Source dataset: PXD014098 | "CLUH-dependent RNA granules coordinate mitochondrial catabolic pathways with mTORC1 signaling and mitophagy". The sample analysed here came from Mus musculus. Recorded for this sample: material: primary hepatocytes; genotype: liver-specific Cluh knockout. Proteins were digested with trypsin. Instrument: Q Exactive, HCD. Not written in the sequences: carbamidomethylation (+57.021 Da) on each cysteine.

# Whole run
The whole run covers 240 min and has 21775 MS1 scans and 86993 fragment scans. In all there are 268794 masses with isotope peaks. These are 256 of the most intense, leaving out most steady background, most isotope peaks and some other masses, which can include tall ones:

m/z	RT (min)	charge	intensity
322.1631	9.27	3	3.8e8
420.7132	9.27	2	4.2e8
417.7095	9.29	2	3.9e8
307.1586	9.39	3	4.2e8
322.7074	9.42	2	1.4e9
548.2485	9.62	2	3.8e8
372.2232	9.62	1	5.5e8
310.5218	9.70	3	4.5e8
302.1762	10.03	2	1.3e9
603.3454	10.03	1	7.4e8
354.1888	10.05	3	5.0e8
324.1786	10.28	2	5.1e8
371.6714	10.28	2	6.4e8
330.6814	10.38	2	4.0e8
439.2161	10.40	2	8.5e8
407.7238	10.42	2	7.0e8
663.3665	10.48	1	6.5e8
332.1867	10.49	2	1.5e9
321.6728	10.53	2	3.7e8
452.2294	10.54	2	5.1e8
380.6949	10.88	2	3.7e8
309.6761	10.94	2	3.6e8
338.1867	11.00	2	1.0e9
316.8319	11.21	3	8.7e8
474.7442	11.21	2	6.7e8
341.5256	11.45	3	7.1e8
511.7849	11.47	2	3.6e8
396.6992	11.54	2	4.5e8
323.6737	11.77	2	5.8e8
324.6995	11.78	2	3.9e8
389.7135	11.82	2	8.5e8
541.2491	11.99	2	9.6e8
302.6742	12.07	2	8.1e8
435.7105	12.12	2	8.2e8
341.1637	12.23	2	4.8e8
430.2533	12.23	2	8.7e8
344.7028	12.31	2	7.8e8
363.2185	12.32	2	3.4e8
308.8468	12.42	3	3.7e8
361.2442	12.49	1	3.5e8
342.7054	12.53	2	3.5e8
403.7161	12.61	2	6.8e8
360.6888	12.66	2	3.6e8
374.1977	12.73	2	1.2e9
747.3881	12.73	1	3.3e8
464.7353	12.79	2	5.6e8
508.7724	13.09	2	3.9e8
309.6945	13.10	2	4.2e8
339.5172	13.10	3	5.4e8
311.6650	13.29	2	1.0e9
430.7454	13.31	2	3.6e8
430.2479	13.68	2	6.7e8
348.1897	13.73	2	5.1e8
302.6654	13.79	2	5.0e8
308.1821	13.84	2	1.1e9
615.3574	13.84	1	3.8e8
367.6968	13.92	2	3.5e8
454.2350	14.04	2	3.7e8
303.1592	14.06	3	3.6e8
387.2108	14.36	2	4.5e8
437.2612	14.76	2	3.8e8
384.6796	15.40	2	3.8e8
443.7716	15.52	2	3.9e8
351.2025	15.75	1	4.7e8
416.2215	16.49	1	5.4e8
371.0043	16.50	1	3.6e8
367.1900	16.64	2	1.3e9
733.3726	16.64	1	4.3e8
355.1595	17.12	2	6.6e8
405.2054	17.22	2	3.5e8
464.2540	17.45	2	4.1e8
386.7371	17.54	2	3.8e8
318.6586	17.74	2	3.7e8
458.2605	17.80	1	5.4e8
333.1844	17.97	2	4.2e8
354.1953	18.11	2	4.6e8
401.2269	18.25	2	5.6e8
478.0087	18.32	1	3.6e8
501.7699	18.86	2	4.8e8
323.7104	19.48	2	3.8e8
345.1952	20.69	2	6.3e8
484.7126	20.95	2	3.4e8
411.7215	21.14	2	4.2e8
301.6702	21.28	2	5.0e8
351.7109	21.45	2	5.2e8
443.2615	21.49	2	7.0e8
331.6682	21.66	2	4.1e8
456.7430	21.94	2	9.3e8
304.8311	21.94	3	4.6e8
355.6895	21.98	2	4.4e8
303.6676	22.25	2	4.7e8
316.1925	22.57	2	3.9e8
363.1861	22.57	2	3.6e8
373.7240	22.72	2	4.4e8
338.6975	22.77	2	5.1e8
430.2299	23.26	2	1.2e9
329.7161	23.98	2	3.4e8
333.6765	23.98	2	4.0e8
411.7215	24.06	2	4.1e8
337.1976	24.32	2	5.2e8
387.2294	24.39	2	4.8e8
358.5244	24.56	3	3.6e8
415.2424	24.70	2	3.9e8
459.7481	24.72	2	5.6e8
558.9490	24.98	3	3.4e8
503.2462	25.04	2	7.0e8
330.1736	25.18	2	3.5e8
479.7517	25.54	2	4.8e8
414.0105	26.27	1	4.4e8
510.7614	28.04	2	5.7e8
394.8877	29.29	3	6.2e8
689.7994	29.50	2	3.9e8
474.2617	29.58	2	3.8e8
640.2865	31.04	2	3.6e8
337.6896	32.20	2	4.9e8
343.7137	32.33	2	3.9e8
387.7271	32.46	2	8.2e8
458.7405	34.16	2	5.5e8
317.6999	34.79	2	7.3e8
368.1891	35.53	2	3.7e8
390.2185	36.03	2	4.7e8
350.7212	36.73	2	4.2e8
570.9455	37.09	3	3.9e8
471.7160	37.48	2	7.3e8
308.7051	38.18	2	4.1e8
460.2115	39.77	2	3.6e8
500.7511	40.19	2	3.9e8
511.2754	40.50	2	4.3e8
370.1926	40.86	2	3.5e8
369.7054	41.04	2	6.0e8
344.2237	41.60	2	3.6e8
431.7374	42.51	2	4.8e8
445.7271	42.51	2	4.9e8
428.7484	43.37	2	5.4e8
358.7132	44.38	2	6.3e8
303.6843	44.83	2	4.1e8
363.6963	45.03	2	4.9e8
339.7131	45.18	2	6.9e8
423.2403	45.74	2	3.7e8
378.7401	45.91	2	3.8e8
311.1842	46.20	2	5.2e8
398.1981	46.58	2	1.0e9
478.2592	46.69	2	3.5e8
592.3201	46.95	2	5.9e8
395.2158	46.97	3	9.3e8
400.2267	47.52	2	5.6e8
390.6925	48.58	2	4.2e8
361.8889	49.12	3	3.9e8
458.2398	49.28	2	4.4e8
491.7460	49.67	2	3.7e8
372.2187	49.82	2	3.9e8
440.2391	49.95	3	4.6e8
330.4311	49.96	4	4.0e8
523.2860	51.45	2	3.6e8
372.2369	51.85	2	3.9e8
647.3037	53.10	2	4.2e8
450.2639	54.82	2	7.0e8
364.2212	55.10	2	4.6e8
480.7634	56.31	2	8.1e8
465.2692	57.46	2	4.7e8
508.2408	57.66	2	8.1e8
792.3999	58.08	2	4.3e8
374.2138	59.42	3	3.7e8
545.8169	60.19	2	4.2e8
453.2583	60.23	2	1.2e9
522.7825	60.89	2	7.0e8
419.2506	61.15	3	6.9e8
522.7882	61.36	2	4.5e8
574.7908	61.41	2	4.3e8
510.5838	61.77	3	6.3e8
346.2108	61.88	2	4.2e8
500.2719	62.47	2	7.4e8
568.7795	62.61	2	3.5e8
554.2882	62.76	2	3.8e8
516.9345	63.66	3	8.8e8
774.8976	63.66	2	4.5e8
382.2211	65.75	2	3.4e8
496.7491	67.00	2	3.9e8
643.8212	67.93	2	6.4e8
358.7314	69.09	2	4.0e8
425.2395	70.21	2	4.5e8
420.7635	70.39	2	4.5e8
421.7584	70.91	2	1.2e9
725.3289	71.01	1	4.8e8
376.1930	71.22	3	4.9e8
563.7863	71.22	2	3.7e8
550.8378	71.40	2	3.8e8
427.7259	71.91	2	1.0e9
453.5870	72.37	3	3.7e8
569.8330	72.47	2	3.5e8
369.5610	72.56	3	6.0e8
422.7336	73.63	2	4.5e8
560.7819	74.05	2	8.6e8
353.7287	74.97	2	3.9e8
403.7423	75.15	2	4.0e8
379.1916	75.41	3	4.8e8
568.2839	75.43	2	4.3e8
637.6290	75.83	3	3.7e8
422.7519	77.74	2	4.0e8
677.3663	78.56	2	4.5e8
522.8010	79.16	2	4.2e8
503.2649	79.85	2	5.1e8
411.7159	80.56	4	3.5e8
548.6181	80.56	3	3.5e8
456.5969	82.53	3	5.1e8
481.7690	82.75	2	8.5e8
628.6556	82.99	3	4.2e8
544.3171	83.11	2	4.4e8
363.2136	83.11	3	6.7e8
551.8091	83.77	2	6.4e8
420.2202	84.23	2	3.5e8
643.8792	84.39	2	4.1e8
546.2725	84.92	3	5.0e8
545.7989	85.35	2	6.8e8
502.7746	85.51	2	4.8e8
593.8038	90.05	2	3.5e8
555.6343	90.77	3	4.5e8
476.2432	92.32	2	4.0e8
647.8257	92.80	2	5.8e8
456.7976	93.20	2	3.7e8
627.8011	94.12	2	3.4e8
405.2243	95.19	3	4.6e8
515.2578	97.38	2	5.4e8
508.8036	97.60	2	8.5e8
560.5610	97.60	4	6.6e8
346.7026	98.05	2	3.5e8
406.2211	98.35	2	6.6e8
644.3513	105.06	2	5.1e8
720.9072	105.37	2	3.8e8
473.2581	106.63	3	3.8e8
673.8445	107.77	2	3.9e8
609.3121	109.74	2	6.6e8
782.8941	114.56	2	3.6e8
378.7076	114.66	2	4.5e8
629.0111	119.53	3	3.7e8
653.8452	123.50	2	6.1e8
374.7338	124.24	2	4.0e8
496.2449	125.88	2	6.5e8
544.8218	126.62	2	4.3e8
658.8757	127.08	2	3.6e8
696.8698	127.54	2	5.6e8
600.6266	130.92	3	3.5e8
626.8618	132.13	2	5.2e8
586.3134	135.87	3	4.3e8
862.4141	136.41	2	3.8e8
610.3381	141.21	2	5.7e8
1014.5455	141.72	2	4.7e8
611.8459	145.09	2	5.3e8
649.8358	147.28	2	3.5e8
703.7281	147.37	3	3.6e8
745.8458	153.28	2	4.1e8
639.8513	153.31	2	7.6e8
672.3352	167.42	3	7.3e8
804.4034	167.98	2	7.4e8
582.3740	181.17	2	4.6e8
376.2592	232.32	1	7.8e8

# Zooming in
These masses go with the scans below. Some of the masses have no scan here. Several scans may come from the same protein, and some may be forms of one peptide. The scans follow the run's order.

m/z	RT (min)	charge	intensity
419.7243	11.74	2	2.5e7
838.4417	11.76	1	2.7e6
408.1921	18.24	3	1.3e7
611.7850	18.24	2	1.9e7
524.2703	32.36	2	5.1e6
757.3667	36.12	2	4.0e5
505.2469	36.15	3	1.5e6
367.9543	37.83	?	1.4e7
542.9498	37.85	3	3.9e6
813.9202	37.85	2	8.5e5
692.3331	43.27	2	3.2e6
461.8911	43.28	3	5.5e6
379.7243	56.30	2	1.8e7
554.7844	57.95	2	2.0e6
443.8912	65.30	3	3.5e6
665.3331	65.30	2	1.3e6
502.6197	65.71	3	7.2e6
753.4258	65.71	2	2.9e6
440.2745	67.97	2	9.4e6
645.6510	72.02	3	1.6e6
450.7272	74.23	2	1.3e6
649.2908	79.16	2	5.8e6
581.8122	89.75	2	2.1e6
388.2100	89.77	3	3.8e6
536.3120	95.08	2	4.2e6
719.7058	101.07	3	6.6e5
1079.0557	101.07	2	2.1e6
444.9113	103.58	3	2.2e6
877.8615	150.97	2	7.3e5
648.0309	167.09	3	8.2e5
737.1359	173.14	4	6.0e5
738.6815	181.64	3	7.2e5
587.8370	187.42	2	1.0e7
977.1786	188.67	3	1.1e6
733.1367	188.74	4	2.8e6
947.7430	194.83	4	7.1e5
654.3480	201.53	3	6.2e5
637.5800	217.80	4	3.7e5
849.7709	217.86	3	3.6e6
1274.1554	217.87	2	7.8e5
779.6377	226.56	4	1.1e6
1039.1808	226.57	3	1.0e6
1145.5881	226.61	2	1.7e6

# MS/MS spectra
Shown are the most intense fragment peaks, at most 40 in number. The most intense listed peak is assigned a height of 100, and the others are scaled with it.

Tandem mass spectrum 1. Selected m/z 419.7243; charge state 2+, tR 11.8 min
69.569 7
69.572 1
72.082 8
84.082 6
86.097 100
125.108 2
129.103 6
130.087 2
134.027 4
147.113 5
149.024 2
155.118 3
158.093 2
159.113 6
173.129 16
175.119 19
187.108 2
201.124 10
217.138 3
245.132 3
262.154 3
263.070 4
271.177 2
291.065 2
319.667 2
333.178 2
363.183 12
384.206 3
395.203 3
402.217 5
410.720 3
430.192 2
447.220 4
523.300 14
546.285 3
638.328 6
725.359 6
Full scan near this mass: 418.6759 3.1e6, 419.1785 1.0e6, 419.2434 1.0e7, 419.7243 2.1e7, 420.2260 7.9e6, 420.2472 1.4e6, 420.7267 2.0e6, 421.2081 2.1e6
Match: LSDYRGK - 0.95
Peak identities: {"imm(L/I)": 86.097, "a2": 173.129, "y4": 523.300, "y6²⁺": 363.183, "b2": 201.124, "imm(K-NH3)": 84.082, "y1-H2O": 129.103, "y5": 638.328, "y6": 725.359, "y1": 147.113, "y4²⁺": 262.154, "precursor-H2O²⁺": 410.720, "y5²⁺": 319.667, "y1-NH3": 130.087, "y2-NH3": 187.108}

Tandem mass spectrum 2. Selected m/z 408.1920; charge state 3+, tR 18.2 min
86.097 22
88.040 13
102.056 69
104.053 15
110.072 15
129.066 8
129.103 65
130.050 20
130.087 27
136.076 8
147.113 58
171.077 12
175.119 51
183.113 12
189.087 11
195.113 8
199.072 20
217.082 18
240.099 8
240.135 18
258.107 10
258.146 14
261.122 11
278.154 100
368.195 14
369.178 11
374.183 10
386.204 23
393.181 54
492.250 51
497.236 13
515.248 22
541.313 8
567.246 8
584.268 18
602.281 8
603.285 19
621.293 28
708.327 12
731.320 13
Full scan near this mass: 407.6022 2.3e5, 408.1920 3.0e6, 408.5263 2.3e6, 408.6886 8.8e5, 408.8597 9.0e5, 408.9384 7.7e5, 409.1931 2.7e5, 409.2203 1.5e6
Match: KEQESEVDMK - 0.99
Peak identities: {"y2": 278.154, "imm(E)": 102.056, "y1-H2O": 129.103, "y1": 147.113, "y3": 393.181, "y4": 492.250, "y5": 621.293, "y1-NH3": 130.087, "b3": 386.204, "b4": 515.248, "ES-H2O internal": 199.072, "y5-H2O": 603.285, "ES internal": 217.082, "b5-H2O": 584.268, "b2-H2O": 240.135, "imm(M)": 104.053, "b2": 258.146, "b3-H2O": 368.195, "b6": 731.320, "imm(D)": 88.040, "b4-H2O": 497.236, "y6": 708.327, "ES-CO internal": 189.087, "b3-NH3": 369.178, "EQ internal": 258.107, "EQ-H2O internal": 240.099, "b5": 602.281}

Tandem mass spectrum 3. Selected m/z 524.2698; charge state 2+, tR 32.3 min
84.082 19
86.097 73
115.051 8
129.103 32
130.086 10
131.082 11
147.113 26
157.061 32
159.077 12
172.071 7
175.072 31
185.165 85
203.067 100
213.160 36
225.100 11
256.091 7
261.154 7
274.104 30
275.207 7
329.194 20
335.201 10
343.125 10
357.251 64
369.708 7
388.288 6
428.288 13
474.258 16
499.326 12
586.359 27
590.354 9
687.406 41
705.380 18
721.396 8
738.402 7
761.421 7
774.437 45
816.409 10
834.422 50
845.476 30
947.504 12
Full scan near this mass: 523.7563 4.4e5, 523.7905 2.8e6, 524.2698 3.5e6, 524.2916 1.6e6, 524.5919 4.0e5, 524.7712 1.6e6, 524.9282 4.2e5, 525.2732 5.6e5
Match: SDASTSAAPLK - 0.99
Peak identities: {"b2": 203.067, "imm(L/I)": 86.097, "y3": 357.251, "y8": 774.437, "y7": 687.406, "y1-H2O": 129.103, "a2": 175.072, "y9": 845.476, "b3": 274.104, "y6": 586.359, "y1": 147.113, "imm(K-NH3)": 84.082, "y4": 428.288, "y5": 499.326, "AS internal": 159.077, "AS-CO internal": 131.082, "y1-NH3": 130.086, "y7-H2O²⁺": 335.201, "b4-H2O": 343.125, "b3-H2O": 256.091}
Probably mixed in: VLEDSDLKK (2+, m/z 523.79): b2 213.160, y2 275.207, y5 590.354, y6 705.380, y7 834.422, y8 947.504

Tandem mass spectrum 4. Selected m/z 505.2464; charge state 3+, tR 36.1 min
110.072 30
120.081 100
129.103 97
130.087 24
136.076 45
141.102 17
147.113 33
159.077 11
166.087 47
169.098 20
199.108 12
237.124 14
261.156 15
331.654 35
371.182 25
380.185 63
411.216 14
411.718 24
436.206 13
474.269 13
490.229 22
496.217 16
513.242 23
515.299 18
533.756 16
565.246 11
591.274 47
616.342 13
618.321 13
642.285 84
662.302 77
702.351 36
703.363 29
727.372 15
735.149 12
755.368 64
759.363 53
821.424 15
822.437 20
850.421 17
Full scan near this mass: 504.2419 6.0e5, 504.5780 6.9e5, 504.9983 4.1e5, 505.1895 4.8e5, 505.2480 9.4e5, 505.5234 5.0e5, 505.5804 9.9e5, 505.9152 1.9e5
Match: GRSPDELPATGGDGGK - 0.99
Peak identities: {"y1-H2O": 129.103, "b6": 642.285, "b7": 755.368, "y9²⁺": 380.185, "y9": 759.363, "y7": 591.274, "y1": 147.113, "y9-H2O²⁺": 371.182, "y1-NH3": 130.087, "b5": 513.242, "y6": 490.229, "PA internal": 169.098, "PA-CO internal": 141.102, "b5-NH3": 496.217, "a7": 727.372, "y3": 261.156, "TG internal": 159.077}

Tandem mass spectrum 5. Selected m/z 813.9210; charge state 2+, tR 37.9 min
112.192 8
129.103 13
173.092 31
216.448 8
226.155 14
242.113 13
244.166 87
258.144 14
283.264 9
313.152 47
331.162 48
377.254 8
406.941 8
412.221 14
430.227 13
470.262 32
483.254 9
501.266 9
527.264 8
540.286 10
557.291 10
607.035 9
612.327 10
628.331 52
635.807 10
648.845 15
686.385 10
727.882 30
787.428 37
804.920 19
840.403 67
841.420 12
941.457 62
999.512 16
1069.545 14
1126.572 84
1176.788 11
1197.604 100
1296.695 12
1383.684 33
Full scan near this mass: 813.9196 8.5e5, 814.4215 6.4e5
Match: TASAVAGKTPDASPEPK - 0.99
Peak identities: {"y12": 1197.604, "y2": 244.166, "y11": 1126.572, "y8": 840.403, "y9": 941.457, "y6": 628.331, "b4": 331.162, "b4-H2O": 313.152, "b9": 787.428, "b15": 1383.684, "y4": 470.262, "b2": 173.092, "y15²⁺": 727.882, "precursor-H2O²⁺": 804.920, "b11": 999.512, "y13²⁺": 648.845, "SAV internal": 258.144, "y10": 1069.545, "b5-H2O": 412.221, "y2-H2O": 226.155, "y1-H2O": 129.103, "b5": 430.227, "b3-H2O": 242.113, "y13": 1296.695, "b8": 686.385, "b7-H2O": 540.286, "y5": 557.291, "b6-H2O": 483.254, "b6": 501.266, "b12-NH3²⁺": 527.264}

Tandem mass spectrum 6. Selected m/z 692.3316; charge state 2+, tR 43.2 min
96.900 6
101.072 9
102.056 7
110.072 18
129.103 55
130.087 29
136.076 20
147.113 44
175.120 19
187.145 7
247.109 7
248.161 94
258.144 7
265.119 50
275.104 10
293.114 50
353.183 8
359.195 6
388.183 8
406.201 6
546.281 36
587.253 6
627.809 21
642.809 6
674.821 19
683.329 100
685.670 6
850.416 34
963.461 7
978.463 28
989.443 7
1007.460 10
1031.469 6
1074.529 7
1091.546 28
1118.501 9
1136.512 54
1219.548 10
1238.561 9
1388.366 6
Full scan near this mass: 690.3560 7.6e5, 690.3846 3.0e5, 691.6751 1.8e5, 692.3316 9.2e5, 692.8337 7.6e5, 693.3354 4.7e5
Match: EYLQGRMEETK - 0.99
Peak identities: {"precursor-H2O²⁺": 683.329, "y2": 248.161, "y1-H2O": 129.103, "b9": 1136.512, "a2": 265.119, "b2": 293.114, "y1": 147.113, "y9²⁺": 546.281, "y7": 850.416, "y1-NH3": 130.087, "y8": 978.463, "y9": 1091.546, "y10²⁺": 627.809, "imm(Y)": 136.076, "b8": 1007.460, "b2-H2O": 275.104, "b10-H2O": 1219.548, "imm(Q)": 101.072, "b9-H2O": 1118.501, "b3-H2O": 388.183, "a1": 102.056, "y9-NH3": 1074.529, "b8-H2O": 989.443, "b3": 406.201, "y3-H2O": 359.195}

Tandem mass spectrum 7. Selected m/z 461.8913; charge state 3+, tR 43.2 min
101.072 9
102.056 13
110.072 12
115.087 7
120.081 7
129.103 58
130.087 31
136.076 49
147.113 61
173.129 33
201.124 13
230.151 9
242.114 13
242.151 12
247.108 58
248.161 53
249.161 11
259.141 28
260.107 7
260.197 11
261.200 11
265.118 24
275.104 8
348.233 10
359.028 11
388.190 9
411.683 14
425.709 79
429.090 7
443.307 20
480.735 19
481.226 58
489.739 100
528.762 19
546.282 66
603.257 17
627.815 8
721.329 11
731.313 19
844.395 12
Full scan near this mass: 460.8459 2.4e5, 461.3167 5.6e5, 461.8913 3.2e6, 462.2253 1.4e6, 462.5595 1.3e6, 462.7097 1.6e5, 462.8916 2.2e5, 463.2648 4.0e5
Same neutral mass as scan 6, in a different charge state and at about the same time. Shared peaks include that scan's y1, y2, y9²⁺ and y10²⁺.
Match: EYLQGRMEETK - 0.99
Peak identities: {"y8²⁺": 489.739, "y7²⁺": 425.709, "y9²⁺": 546.282, "y1": 147.113, "y8-NH3²⁺": 481.226, "y1-H2O": 129.103, "y2": 248.161, "imm(Y)": 136.076, "y1-NH3": 130.087, "a2": 265.118, "y8-H2O²⁺": 480.735, "a1": 102.056, "LQ internal": 242.151, "y2-H2O": 230.151, "b3-H2O": 388.190, "imm(Q)": 101.072, "y10²⁺": 627.815, "b2-H2O": 275.104}

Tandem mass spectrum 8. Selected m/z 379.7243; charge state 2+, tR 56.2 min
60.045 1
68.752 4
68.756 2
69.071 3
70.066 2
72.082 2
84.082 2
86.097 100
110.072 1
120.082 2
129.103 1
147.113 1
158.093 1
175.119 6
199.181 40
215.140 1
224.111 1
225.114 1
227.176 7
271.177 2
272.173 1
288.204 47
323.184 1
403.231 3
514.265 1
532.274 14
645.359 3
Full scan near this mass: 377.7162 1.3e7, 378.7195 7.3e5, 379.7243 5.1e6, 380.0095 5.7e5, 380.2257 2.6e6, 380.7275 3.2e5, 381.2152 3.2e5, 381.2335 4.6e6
Match: ILENAAK - 0.65; alternatively IIAQGEK - 0.10; alternatively other - 0.25
Peak identities, assuming the first: {"imm(L/I)": 86.097, "a2": 199.181, "y5": 532.274, "b2": 227.176, "y6": 645.359, "y4": 403.231, "y3-H2O": 271.177, "imm(K-NH3)": 84.082, "y1-H2O": 129.103, "y5-H2O": 514.265, "y6²⁺": 323.184, "y1": 147.113}

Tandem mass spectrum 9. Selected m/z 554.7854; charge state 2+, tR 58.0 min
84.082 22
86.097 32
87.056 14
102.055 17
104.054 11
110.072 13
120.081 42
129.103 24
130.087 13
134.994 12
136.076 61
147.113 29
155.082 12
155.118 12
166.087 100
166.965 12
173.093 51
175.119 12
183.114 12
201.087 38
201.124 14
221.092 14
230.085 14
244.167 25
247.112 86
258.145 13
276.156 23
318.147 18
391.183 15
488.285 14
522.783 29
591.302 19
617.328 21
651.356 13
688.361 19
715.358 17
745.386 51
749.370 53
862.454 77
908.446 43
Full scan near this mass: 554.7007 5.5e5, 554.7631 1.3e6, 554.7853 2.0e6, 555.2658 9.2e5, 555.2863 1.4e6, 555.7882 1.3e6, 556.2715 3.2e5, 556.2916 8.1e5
Match: VM[Oxidation]LTGTLSDR - 0.90
Peak identities: {"b2": 247.112, "y8": 862.454, "y7": 749.370, "imm(L/I)": 86.097, "precursor-CH4SO²⁺": 522.783, "y5": 591.302, "y1": 175.119, "imm(M)": 104.054}

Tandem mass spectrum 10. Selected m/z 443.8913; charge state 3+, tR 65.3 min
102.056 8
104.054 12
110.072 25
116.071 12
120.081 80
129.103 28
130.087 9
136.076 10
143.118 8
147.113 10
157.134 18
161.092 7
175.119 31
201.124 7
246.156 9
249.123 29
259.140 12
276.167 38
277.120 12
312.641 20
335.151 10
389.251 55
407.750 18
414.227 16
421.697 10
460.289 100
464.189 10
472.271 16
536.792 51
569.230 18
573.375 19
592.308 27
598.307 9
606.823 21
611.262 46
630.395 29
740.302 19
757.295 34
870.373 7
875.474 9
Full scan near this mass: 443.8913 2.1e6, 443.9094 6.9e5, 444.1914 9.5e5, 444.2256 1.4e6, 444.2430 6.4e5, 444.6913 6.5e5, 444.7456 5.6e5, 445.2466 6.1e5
Match: STEHNMGLALTR - 0.99
Peak identities: {"y4": 460.289, "y3": 389.251, "y2": 276.167, "b7": 757.295, "y1": 175.119, "y6": 630.395, "imm(H)": 110.072, "y5": 573.375, "b5": 569.230, "imm(M)": 104.054, "y2-NH3": 259.140, "y8": 875.474, "imm(E)": 102.056, "a2": 161.092, "b8": 870.373}

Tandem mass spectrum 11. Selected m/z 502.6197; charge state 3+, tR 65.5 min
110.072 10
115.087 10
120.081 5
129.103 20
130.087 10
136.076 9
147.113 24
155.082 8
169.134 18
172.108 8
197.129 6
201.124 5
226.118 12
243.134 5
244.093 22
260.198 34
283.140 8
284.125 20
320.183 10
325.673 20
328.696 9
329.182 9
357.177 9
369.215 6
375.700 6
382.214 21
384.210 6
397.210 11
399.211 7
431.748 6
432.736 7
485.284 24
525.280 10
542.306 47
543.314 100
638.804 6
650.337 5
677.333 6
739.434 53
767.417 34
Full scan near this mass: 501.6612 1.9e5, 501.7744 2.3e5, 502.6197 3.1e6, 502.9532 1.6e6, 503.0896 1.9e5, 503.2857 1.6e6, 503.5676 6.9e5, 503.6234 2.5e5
Match: SRIQGPQPVPGEIK - 0.99
Peak identities: {"y5": 543.314, "y7": 739.434, "b5": 542.306, "y2": 260.198, "b7": 767.417, "y1": 147.113, "b4": 485.284, "PGE internal": 284.125, "y1-H2O": 129.103, "PV-CO internal": 169.134, "PQ internal": 226.118, "PGEI internal": 397.210, "b6²⁺": 320.183, "y1-NH3": 130.087, "b5-NH3": 525.280, "GP internal": 155.082, "QGP internal": 283.140, "b8²⁺": 432.736, "PV internal": 197.129, "b7²⁺": 384.210, "b7-NH3²⁺": 375.700, "EI internal": 243.134}

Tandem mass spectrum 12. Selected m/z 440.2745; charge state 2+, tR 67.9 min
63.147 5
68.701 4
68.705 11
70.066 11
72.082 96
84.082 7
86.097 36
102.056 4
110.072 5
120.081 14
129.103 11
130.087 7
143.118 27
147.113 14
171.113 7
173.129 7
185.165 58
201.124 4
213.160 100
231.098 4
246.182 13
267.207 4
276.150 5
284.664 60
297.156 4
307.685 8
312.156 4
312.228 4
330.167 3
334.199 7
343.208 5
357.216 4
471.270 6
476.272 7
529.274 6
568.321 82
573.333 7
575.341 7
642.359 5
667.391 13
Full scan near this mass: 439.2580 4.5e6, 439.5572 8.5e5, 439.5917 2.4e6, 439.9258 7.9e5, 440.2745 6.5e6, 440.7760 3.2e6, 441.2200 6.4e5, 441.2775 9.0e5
Match: VLVPQAPR - 0.98
Peak identities: {"b2": 213.160, "imm(V)": 72.082, "y5": 568.321, "y5²⁺": 284.664, "a2": 185.165, "imm(L/I)": 86.097, "y6": 667.391, "imm(P)": 70.066, "y6²⁺": 334.199, "y4": 471.270, "y3": 343.208, "y5-NH3²⁺": 276.150, "b3": 312.228, "PQA internal": 297.156}
Probably mixed in: AVSRDIVVTEVK (3+, m/z 439.26): y1 147.113, b2 171.113, y2 246.182, y4 476.272, b5 529.274, y5 575.341, b6 642.359

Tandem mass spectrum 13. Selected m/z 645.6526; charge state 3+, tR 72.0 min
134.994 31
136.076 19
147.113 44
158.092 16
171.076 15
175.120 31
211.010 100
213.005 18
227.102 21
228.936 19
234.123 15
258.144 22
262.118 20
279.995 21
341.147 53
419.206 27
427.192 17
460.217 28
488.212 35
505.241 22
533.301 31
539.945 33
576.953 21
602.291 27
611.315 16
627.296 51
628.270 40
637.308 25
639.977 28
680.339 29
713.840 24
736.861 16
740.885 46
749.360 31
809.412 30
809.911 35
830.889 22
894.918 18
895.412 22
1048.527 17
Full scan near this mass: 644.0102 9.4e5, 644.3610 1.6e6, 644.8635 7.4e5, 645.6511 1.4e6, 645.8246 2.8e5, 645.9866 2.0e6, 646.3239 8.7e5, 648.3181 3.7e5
Match: STEHNMGLALTRDAYQK - 0.90
Peak identities: {"y13²⁺": 740.885, "y1": 147.113, "y14²⁺ M+1": 809.911, "y14³⁺": 539.945, "b14²⁺": 749.360, "y14²⁺": 809.412, "precursor-NH3³⁺": 639.977, "b13²⁺": 713.840, "y2-NH3": 258.144, "b15²⁺": 830.889, "b16²⁺ M+1": 895.412, "imm(Y)": 136.076, "b16²⁺": 894.918, "y9-NH3": 1048.527, "b2-H2O": 171.076}

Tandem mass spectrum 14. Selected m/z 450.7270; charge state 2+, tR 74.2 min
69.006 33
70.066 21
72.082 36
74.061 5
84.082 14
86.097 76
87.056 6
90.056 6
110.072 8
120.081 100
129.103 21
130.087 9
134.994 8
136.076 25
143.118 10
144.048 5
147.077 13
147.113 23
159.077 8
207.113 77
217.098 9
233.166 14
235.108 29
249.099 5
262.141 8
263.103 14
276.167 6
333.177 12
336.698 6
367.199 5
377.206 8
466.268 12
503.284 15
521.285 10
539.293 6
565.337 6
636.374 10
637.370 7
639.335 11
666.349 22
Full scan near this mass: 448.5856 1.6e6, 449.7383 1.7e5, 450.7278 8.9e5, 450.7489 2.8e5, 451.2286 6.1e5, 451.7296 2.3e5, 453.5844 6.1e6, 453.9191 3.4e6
Match: SFYGIADK - 0.99
Peak identities: {"imm(F)": 120.081, "a2": 207.113, "imm(L/I)": 86.097, "b2": 235.108, "imm(Y)": 136.076, "y1": 147.113, "y6": 666.349, "y1-H2O": 129.103, "y5": 503.284, "imm(K-NH3)": 84.082, "y3": 333.177, "y1-NH3": 130.087, "b2-H2O": 217.098, "y2": 262.141}
Probably mixed in: FDAVVGYK (2+, m/z 449.74): b2 263.103, y3 367.199, y4 466.268, y5 565.337, y6 636.374

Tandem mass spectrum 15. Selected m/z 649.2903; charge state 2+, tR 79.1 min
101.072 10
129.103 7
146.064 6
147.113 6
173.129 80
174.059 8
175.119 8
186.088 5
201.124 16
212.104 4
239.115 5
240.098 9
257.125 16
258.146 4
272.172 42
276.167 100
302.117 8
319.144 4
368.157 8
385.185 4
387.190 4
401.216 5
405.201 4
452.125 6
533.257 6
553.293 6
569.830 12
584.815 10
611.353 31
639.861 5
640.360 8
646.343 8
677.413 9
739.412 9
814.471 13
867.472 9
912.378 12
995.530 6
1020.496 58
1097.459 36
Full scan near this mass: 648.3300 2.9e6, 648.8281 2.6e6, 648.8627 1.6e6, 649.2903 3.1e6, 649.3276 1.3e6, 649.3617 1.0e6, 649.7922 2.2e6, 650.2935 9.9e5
Match: no reliable match

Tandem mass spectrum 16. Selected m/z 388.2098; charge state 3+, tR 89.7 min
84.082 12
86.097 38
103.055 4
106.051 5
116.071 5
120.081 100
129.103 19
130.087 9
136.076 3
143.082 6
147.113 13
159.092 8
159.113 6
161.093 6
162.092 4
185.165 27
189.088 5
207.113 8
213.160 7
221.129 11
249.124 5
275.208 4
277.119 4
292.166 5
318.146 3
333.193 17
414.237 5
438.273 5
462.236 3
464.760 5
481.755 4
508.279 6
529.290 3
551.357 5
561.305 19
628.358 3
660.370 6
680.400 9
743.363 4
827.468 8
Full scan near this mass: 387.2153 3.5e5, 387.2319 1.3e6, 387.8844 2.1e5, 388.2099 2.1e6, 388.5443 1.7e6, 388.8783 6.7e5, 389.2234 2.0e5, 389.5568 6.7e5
Match: FSTFELYKK - 0.99
Peak identities: {"imm(F)": 120.081, "imm(L/I)": 86.097, "y1-H2O": 129.103, "y1": 147.113, "imm(K-NH3)": 84.082, "TF-CO internal": 221.129, "y5": 680.400, "y1-NH3": 130.087, "y6": 827.468, "a2": 207.113, "ST-CO internal": 161.093, "y8²⁺": 508.279, "ST internal": 189.088, "y7²⁺": 464.760, "y3": 438.273, "YK internal": 292.166, "TF internal": 249.124, "y4": 551.357, "y6²⁺": 414.237, "FE internal": 277.119, "y2": 275.208, "b3-H2O": 318.146, "imm(Y)": 136.076}

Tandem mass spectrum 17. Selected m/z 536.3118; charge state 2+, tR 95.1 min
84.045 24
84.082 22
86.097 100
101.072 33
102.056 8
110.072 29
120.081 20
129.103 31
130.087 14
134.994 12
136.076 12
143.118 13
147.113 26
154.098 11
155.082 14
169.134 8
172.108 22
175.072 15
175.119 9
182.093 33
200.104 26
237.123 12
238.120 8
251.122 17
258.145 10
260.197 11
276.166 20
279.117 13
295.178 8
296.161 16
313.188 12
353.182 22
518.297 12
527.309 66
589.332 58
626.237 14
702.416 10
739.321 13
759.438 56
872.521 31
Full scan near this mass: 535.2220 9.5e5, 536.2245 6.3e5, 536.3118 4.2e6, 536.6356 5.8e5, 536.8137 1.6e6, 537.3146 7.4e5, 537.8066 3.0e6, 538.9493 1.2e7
Match: QAIGIALETR - 0.99
Peak identities: {"imm(L/I)": 86.097, "precursor-H2O²⁺": 527.309, "y5": 589.332, "y7": 759.438, "a1": 101.072, "b2-H2O": 182.093, "y8": 872.521, "b2": 200.104, "imm(E-H2O)": 84.045, "a2": 172.108, "b4-NH3": 353.182, "y2": 276.166, "b3-NH3": 296.161, "y4": 518.297, "b3": 313.188, "y6": 702.416, "y1": 175.119, "b3-H2O": 295.178, "imm(E)": 102.056}

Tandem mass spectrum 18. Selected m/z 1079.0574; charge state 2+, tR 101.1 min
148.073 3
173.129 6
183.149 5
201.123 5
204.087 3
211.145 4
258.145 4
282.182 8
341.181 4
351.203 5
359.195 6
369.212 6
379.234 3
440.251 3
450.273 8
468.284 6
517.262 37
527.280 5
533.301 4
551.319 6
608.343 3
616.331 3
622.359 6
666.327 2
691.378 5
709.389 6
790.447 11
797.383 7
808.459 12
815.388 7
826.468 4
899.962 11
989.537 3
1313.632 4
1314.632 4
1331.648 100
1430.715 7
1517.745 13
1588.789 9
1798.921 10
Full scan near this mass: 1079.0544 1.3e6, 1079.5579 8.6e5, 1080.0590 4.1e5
Match: TVGTPIASVPGSTNTGTVPGSEK - 0.90
Peak identities: {"y14": 1331.648, "y5": 517.262, "y16": 1517.745, "b9-H2O": 808.459, "y19²⁺": 899.962, "y19": 1798.921, "y17": 1588.789, "PIA internal": 282.182, "y15": 1430.715, "GTPI internal": 369.212, "a2": 173.129, "b6-H2O": 551.319, "PIASV internal": 468.284, "b4": 359.195, "b8-H2O": 709.389, "b7-H2O": 622.359, "PI-CO internal": 183.149, "b2": 201.123, "y14-H2O M+1": 1314.632, "y14-H2O": 1313.632, "b9": 826.468, "b4-H2O": 341.181, "PI internal": 211.145, "b3": 258.145, "y6": 616.331, "y14²⁺": 666.327}

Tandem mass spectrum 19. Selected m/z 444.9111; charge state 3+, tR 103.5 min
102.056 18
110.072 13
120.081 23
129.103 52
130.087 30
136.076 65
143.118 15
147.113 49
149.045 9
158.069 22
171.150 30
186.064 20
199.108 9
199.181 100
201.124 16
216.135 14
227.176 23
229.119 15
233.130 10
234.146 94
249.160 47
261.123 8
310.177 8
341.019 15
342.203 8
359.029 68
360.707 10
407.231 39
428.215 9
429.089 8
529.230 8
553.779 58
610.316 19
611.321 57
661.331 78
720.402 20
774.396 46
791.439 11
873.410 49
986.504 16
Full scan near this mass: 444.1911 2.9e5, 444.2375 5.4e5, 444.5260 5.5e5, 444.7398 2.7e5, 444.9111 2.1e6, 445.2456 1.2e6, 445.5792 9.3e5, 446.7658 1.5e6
Match: none found

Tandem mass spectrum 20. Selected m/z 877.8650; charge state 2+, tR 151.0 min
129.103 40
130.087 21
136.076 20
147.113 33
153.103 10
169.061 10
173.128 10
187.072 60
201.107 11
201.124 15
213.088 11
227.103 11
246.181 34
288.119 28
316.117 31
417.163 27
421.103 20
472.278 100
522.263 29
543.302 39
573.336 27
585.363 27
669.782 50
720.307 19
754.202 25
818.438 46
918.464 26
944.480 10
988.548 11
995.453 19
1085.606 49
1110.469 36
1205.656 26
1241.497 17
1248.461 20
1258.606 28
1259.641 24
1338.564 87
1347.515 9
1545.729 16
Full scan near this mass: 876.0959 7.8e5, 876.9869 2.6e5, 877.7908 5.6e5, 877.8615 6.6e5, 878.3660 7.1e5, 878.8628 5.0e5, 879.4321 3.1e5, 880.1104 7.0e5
Match: [Acetyl]-SGETPM[Oxidation]CSM[Oxidation]DLPEVK - 0.98
Peak identities: {"y4": 472.278, "y11": 1338.564, "b2": 187.072, "y11²⁺": 669.782, "y1-H2O": 129.103, "y2": 246.181, "y1": 147.113, "b3": 316.117, "a3": 288.119, "b4": 417.163, "y5": 585.363, "y1-NH3": 130.087, "y12²⁺": 720.307, "PE internal": 227.103, "b2-H2O": 169.061}

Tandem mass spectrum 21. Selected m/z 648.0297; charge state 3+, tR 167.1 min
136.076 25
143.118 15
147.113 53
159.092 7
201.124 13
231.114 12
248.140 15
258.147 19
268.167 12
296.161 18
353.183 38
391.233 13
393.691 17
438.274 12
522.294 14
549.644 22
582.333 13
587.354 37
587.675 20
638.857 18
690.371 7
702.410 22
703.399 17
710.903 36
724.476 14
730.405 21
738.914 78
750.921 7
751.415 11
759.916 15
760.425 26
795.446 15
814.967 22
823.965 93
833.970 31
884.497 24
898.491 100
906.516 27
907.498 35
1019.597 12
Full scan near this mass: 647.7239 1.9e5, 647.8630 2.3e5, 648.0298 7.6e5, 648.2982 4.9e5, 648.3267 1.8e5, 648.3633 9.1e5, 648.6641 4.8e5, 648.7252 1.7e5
Match: [Gln->pyro-Glu]-QAIGIALETRRLDVFEK - 0.99
Peak identities: {"b16²⁺": 898.491, "y14²⁺": 823.965, "y12²⁺": 738.914, "y1": 147.113, "b4": 353.183, "b13²⁺": 710.903, "b15²⁺": 833.970, "y7": 906.516, "y14³⁺": 549.644, "y14-H2O²⁺": 814.967, "y12-NH3²⁺": 730.405, "y2-H2O": 258.147, "b3": 296.161, "y11²⁺": 703.399, "y4": 522.294, "y9²⁺": 582.333, "a3": 268.167}

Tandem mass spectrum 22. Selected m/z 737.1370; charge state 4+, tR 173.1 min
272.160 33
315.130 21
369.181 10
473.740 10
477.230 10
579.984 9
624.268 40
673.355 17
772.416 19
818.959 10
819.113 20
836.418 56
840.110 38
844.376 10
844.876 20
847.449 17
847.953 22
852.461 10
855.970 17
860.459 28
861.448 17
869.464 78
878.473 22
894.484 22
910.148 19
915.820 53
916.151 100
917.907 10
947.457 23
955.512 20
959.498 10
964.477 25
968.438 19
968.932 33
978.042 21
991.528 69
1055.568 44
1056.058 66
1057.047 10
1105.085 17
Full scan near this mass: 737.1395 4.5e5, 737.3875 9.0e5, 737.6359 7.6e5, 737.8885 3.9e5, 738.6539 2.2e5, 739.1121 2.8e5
Match: AENLGEVLRGDRIVNTPFQVLM[Oxidation]NSEK - 0.90
Peak identities: {"y24³⁺ M+1": 916.151, "b16²⁺": 869.464, "b18²⁺": 991.528, "y7": 836.418, "y24³⁺": 915.820, "b19²⁺": 1055.568, "y5": 624.268, "y22³⁺": 840.110, "b16-H2O²⁺": 860.459, "y8": 964.477, "y8-NH3": 947.457, "b3": 315.130, "y7-CH4SO": 772.416, "b20²⁺": 1105.085, "y6-CH4SO": 673.355, "y4": 477.230, "y8-H2O²⁺": 473.740, "y6²⁺": 369.181, "b16³⁺": 579.984}

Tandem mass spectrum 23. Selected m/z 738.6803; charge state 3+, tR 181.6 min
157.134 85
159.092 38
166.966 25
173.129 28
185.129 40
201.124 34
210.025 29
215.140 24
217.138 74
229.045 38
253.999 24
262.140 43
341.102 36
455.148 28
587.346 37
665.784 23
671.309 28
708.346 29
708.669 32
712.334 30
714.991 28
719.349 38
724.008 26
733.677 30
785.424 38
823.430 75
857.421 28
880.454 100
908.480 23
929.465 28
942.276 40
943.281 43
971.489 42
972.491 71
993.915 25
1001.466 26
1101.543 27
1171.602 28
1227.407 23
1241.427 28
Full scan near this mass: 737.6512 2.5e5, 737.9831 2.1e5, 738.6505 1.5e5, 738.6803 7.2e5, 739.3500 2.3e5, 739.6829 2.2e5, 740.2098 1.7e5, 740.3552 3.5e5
Match: unidentified

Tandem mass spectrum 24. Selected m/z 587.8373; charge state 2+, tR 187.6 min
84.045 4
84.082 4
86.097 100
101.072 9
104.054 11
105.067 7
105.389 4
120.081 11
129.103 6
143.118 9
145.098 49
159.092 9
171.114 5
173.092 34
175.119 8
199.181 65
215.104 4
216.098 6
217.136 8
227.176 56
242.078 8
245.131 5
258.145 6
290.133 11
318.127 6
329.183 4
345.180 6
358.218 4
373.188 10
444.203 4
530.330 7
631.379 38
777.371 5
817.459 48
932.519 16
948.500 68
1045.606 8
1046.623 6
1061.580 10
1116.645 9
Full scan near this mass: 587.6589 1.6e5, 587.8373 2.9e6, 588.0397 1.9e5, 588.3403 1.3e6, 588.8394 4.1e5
Match: ILMWTELIR - 0.99
Peak identities: {"imm(L/I)": 86.097, "y7": 948.500, "a2": 199.181, "b2": 227.176, "y6": 817.459, "y5": 631.379, "imm(M)": 104.054, "MW-CO internal": 290.133, "y8": 1061.580, "imm(W)": 159.092, "LM-CO internal": 217.136, "y1": 175.119, "y4": 530.330, "MW internal": 318.127, "LM internal": 245.131, "imm(E-H2O)": 84.045, "b3": 358.218}

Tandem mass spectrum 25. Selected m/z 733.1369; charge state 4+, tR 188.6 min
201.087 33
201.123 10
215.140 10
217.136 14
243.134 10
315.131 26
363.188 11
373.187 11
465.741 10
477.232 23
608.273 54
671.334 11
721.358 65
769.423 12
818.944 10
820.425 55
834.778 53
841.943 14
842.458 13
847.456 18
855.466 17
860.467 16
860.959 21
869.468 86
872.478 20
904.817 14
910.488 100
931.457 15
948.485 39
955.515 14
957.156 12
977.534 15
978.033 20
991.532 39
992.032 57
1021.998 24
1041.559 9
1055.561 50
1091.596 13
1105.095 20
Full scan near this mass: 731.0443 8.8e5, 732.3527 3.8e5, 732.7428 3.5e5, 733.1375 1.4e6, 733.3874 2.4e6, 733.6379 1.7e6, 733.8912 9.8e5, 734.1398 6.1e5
Compared with scan 22, this peptide measures about 16.00 Da lighter. Shared peaks include scan 22's b3, b16²⁺, b18²⁺, b19²⁺, b20²⁺ and y4. Shifted by that mass, divided by the ion's charge: that scan's y5 to 608.273, y7 to 820.425, y8 to 948.485, y22³⁺ to 834.778, y24³⁺ to 910.488.
Match: AENLGEVLRGDRIVNTPFQVLMNSEK - 0.90
Peak identities: {"y24³⁺": 910.488, "b16²⁺": 869.468, "y6": 721.358, "b18²⁺ M+1": 992.032, "y7": 820.425, "y5": 608.273, "y22³⁺": 834.778, "b19²⁺": 1055.561, "y8": 948.485, "b18²⁺": 991.532, "b2": 201.087, "b3": 315.131, "y4": 477.232, "b16-NH3²⁺": 860.959, "y23³⁺": 872.478, "b20²⁺": 1105.095, "b16-H2O²⁺": 860.467, "y8-NH3": 931.457, "y3": 363.188, "PFQ internal": 373.187, "y8-H2O²⁺": 465.741, "b15²⁺": 818.944}

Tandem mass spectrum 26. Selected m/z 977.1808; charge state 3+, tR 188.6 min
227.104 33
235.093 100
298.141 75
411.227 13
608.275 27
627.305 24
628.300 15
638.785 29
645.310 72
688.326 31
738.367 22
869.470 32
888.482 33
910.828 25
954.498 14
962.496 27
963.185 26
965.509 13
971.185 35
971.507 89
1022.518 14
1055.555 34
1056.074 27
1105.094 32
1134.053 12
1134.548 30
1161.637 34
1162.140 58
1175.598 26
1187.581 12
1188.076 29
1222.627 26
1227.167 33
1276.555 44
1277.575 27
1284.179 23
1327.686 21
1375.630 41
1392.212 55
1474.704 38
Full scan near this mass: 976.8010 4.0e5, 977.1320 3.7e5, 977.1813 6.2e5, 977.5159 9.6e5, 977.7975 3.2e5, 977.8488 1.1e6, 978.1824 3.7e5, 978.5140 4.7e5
The same neutral mass as scan 25, at another charge and at about the same time. The peaks in common include that scan's b16²⁺, b19²⁺, b20²⁺ and y5.
Match: AENLGEVLRGDRIVNTPFQVLMNSEK - 0.90
Peak identities: {"precursor-NH3³⁺": 971.507, "b21²⁺ M+1": 1162.140, "b25²⁺": 1392.212, "precursor-H2O³⁺": 971.185, "b21²⁺": 1161.637, "b19²⁺": 1055.555, "y15²⁺": 888.482, "b22²⁺": 1227.167, "b20²⁺": 1105.094, "b16²⁺": 869.470, "y5": 608.275, "b23²⁺": 1284.179, "b24²⁺": 1327.686, "b10-NH3": 1022.518, "b9-NH3": 965.509}

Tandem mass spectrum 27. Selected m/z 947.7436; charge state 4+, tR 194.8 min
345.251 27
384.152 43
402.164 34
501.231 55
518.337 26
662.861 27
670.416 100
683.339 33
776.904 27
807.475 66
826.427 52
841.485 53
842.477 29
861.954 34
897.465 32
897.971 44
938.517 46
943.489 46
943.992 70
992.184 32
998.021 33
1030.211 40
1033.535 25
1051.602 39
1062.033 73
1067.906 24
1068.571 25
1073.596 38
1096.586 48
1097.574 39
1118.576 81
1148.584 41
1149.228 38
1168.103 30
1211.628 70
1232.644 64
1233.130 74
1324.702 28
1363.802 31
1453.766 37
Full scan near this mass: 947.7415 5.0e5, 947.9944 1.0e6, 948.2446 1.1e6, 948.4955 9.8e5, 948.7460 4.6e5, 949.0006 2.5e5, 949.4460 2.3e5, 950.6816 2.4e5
Match: [Acetyl]-SASNVSLLHETSRQVAAGGSAGLVEICLMHPLDVVK - 0.99
Peak identities: {"y6": 670.416, "b23²⁺": 1118.576, "b22²⁺": 1062.033, "y10": 1211.628, "y7": 807.475, "b25²⁺": 1232.644, "b5": 501.231, "b15²⁺": 826.427, "y31³⁺": 1096.586, "precursor-NH3⁴⁺": 943.489, "y8": 938.517, "b17²⁺ M+1": 897.971, "b4-H2O": 384.152, "b33³⁺": 1148.584, "y9": 1051.602, "y12": 1453.766, "b16²⁺": 861.954, "b4": 402.164, "b7-H2O": 683.339, "y19²⁺": 998.021, "y28³⁺": 992.184, "b17²⁺": 897.465, "b24²⁺": 1168.103, "y11": 1324.702, "y11²⁺": 662.861, "y3": 345.251, "b14²⁺": 776.904, "b21²⁺": 1033.535}

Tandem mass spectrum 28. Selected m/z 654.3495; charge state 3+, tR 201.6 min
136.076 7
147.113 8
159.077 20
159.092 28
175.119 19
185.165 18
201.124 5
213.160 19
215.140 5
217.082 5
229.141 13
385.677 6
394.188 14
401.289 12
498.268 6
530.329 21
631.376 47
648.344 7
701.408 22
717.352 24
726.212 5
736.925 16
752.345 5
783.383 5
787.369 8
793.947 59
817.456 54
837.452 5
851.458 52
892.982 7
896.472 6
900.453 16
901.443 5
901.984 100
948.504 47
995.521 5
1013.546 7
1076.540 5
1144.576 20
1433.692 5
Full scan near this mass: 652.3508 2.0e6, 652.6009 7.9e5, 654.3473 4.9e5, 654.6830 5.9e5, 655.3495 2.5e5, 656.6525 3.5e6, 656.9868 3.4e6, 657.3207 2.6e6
Compared with scan 24, this peptide measures about 786.37 Da heavier. The peaks in common include that scan's y1, y4, y5, y6 and y7. Shifted by that mass: that scan's b2 to 1013.546 (b10 here), b3 to 1144.576 (b11 here).
Match: SATDNAARILMWTELIR - 0.99
Peak identities: {"y15²⁺": 901.984, "y13²⁺": 793.947, "y6": 817.456, "y14²⁺": 851.458, "y7": 948.504, "y5": 631.376, "imm(W)": 159.092, "y11²⁺": 701.408, "y4": 530.329, "b11": 1144.576, "b2": 159.077, "y1": 175.119, "y12²⁺": 736.925, "b9": 900.453, "b8²⁺": 394.188, "y3": 401.289, "b8": 787.369, "precursor-H2O³⁺": 648.344, "b10": 1013.546, "y15-H2O²⁺": 892.982, "b10-H2O²⁺": 498.268, "b8-NH3²⁺": 385.677, "TD internal": 217.082, "b10-H2O": 995.521}

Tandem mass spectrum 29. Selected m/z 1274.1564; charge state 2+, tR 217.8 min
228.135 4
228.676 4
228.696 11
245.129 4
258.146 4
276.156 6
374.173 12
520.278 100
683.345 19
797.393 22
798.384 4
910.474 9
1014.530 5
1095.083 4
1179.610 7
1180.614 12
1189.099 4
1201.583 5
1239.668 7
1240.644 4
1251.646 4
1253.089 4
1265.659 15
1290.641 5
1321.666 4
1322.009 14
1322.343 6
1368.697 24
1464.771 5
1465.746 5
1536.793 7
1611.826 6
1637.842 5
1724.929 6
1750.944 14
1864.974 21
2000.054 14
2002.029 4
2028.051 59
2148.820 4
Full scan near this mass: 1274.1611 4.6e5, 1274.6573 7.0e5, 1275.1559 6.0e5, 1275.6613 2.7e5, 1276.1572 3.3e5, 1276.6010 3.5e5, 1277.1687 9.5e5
Match: GLGMTLSYLFREPATINYPFEK - 0.99
Peak identities: {"y4": 520.278, "b18": 2028.051, "b12": 1368.697, "y6": 797.393, "b17": 1864.974, "y5": 683.345, "precursor-NH3²⁺": 1265.659, "a18": 2000.054, "b16": 1750.944, "PFE internal": 374.173, "y20-NH3²⁺": 1180.614, "y7": 910.474, "y10": 1179.610, "b11": 1239.668, "b14": 1536.793, "y14": 1724.929, "y13": 1611.826, "y2": 276.156, "b18²⁺": 1014.530, "y11-H2O": 1290.641, "b15": 1637.842, "b13": 1465.746, "y12": 1464.771, "y2-H2O": 258.146, "PF internal": 245.129, "b3": 228.135, "y18²⁺": 1095.083, "y20²⁺": 1189.099}

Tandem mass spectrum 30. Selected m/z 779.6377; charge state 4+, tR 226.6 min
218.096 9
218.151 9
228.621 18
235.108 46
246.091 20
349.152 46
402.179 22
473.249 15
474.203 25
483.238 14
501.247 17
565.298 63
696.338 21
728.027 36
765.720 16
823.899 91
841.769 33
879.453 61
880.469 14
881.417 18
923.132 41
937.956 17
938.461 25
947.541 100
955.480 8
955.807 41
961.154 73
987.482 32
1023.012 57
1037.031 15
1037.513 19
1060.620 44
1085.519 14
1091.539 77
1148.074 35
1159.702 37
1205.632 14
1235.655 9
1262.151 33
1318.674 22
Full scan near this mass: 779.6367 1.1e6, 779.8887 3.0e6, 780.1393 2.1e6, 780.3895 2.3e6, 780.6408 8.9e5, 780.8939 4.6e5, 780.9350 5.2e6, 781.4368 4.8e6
Match: AYNMLDIIHAVIDEREFFEIMPSYAK - 0.99
Peak identities: {"y13²⁺": 823.899, "y18²⁺": 1091.539, "y24³⁺": 961.154, "y5": 565.298, "y22³⁺": 879.453, "y17²⁺": 1023.012, "b2": 235.108, "b3": 349.152, "y23³⁺": 923.132, "y18³⁺": 728.027, "y19²⁺": 1148.074, "y21³⁺": 841.769, "y21²⁺": 1262.151, "y16²⁺": 987.482, "NMLD internal": 474.203, "y8": 938.461, "y22²⁺": 1318.674, "y6": 696.338, "NM internal": 246.091, "y14²⁺": 881.417, "y15²⁺": 937.956, "y19³⁺": 765.720, "y9": 1085.519, "NM-CO internal": 218.096, "y2": 218.151}

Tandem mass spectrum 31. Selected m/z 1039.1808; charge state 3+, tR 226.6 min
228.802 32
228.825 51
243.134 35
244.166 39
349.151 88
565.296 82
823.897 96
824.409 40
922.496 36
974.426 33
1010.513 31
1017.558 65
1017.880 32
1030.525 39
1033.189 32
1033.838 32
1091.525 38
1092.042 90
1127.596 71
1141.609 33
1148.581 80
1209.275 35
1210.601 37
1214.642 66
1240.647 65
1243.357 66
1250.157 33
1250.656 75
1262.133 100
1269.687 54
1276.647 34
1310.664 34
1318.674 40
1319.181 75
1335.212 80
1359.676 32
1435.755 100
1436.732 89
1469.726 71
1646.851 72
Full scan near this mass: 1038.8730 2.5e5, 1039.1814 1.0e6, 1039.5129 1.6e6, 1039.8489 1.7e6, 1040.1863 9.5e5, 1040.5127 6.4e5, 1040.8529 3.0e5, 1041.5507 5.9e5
Same neutral mass as scan 30, at another charge and at about the same time. The peaks in common include that scan's b3, y5, y13²⁺, y18²⁺, y21²⁺ and y22²⁺.
Match: AYNMLDIIHAVIDEREFFEIMPSYAK - 0.90
Peak identities: {"y21²⁺": 1262.133, "y13²⁺": 823.897, "b3": 349.151, "y5": 565.296, "y22²⁺ M+1": 1319.181, "y22²⁺": 1318.674, "y18²⁺": 1091.525, "b20²⁺": 1210.601}

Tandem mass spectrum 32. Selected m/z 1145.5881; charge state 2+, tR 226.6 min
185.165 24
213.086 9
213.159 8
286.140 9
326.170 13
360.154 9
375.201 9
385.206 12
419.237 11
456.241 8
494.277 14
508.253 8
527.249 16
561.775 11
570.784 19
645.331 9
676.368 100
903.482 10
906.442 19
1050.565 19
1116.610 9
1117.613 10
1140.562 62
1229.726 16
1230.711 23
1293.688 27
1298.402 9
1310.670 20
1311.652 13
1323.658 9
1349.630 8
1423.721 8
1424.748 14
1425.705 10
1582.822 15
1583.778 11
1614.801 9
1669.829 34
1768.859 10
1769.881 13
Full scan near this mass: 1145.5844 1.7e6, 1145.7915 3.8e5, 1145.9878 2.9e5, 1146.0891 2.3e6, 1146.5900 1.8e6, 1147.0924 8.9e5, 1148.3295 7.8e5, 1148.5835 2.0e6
Match: FGIGFVSGTMGSVFNIPFDVAK - 0.90
Peak identities: {"y6": 676.368, "y16": 1669.829, "y12": 1293.688, "y9": 1050.565, "y15": 1582.822, "y13": 1424.748, "y8": 903.482, "y17": 1768.859, "PFD internal": 360.154, "b16": 1614.801, "DVA internal": 286.140, "b4": 375.201}

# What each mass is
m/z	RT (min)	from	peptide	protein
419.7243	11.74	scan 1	LSDYRGK	Prdx2
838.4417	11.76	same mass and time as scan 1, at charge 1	LSDYRGK	Prdx2
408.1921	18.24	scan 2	KEQESEVDMK	Ndufs8
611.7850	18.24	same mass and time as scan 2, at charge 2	KEQESEVDMK	Ndufs8
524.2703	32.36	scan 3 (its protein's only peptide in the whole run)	SDASTSAAPLK	Pex26 (rests on one peptide)
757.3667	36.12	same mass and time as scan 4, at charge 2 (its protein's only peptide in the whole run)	GRSPDELPATGGDGGK	Diaph1 (rests on one peptide)
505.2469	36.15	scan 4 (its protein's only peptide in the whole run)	GRSPDELPATGGDGGK	Diaph1 (rests on one peptide)
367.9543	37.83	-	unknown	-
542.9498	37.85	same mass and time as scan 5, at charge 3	TASAVAGKTPDASPEPK	Psmd1
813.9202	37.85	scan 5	TASAVAGKTPDASPEPK	Psmd1
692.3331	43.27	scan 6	EYLQGRMEETK	Fam210a
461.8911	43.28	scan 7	EYLQGRMEETK	Fam210a
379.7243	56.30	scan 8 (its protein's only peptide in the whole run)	ILENAAK (uncertain)	Orc6, if the peptide is right (rests on one peptide)
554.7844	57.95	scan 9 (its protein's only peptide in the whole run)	VM[Oxidation]LTGTLSDR	Pla2g6 (rests on one peptide)
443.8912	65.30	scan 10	STEHNMGLALTR	Mgat2
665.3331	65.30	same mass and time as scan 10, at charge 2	STEHNMGLALTR	Mgat2
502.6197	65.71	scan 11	SRIQGPQPVPGEIK	Slc25a21
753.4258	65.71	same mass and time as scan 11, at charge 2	SRIQGPQPVPGEIK	Slc25a21
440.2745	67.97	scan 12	VLVPQAPR	Mgat2
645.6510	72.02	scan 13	STEHNMGLALTRDAYQK	Mgat2
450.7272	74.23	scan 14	SFYGIADK	Mgat2
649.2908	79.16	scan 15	unknown	-
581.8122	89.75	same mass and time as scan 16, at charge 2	FSTFELYKK	Slc25a21
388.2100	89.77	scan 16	FSTFELYKK	Slc25a21
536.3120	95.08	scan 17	QAIGIALETR	Psmd1
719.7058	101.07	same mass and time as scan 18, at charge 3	TVGTPIASVPGSTNTGTVPGSEK	Psmd1
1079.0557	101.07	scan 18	TVGTPIASVPGSTNTGTVPGSEK	Psmd1
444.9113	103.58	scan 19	unknown	-
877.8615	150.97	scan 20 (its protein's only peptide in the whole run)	[Acetyl]-SGETPM[Oxidation]CSM[Oxidation]DLPEVK	Aqp8 (rests on one peptide)
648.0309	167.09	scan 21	[Gln->pyro-Glu]-QAIGIALETRRLDVFEK	Psmd1
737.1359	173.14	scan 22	AENLGEVLRGDRIVNTPFQVLM[Oxidation]NSEK	Tm9sf4
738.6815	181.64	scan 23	unknown	-
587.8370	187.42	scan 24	ILMWTELIR	Ndufs8
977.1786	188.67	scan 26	AENLGEVLRGDRIVNTPFQVLMNSEK	Tm9sf4
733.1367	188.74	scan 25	AENLGEVLRGDRIVNTPFQVLMNSEK	Tm9sf4
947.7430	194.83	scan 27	[Acetyl]-SASNVSLLHETSRQVAAGGSAGLVEICLMHPLDVVK	Slc25a21
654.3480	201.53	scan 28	SATDNAARILMWTELIR	Ndufs8
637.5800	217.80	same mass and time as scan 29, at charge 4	GLGMTLSYLFREPATINYPFEK	Ndufs8
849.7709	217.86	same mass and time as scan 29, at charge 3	GLGMTLSYLFREPATINYPFEK	Ndufs8
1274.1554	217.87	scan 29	GLGMTLSYLFREPATINYPFEK	Ndufs8
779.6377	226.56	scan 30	AYNMLDIIHAVIDEREFFEIMPSYAK	Pccb
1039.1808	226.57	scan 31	AYNMLDIIHAVIDEREFFEIMPSYAK	Pccb
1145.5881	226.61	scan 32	FGIGFVSGTMGSVFNIPFDVAK	Slc25a21

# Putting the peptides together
- Scans 2, 24, 28 and 29: 4 peptides of NADH dehydrogenase [ubiquinone] iron-sulfur protein 8, mitochondrial (Ndufs8, Q8K3J1). These scans cover residues 42-90 of its 212 residues.
- Scans 5, 17, 18 and 21: 4 peptides of 26S proteasome non-ATPase regulatory subunit 1 (Psmd1, Q3TXS7). These scans cover residues 149-165, 270-292 and 303-319 of its 953 residues.
- Scans 10, 12, 13 and 14: 4 peptides of Alpha-1,6-mannosyl-glycoprotein 2-beta-N-acetylglucosaminyltransferase (Mgat2, Q921V5). These scans cover residues 294-301, 309-325 and 359-366 of its 442 residues.
- Scans 11, 16, 27 and 32: 4 peptides of Mitochondrial 2-oxodicarboxylate carrier (Slc25a21, Q8BZ09). These scans cover residues 2-37, 90-98 and 210-245 of its 298 residues.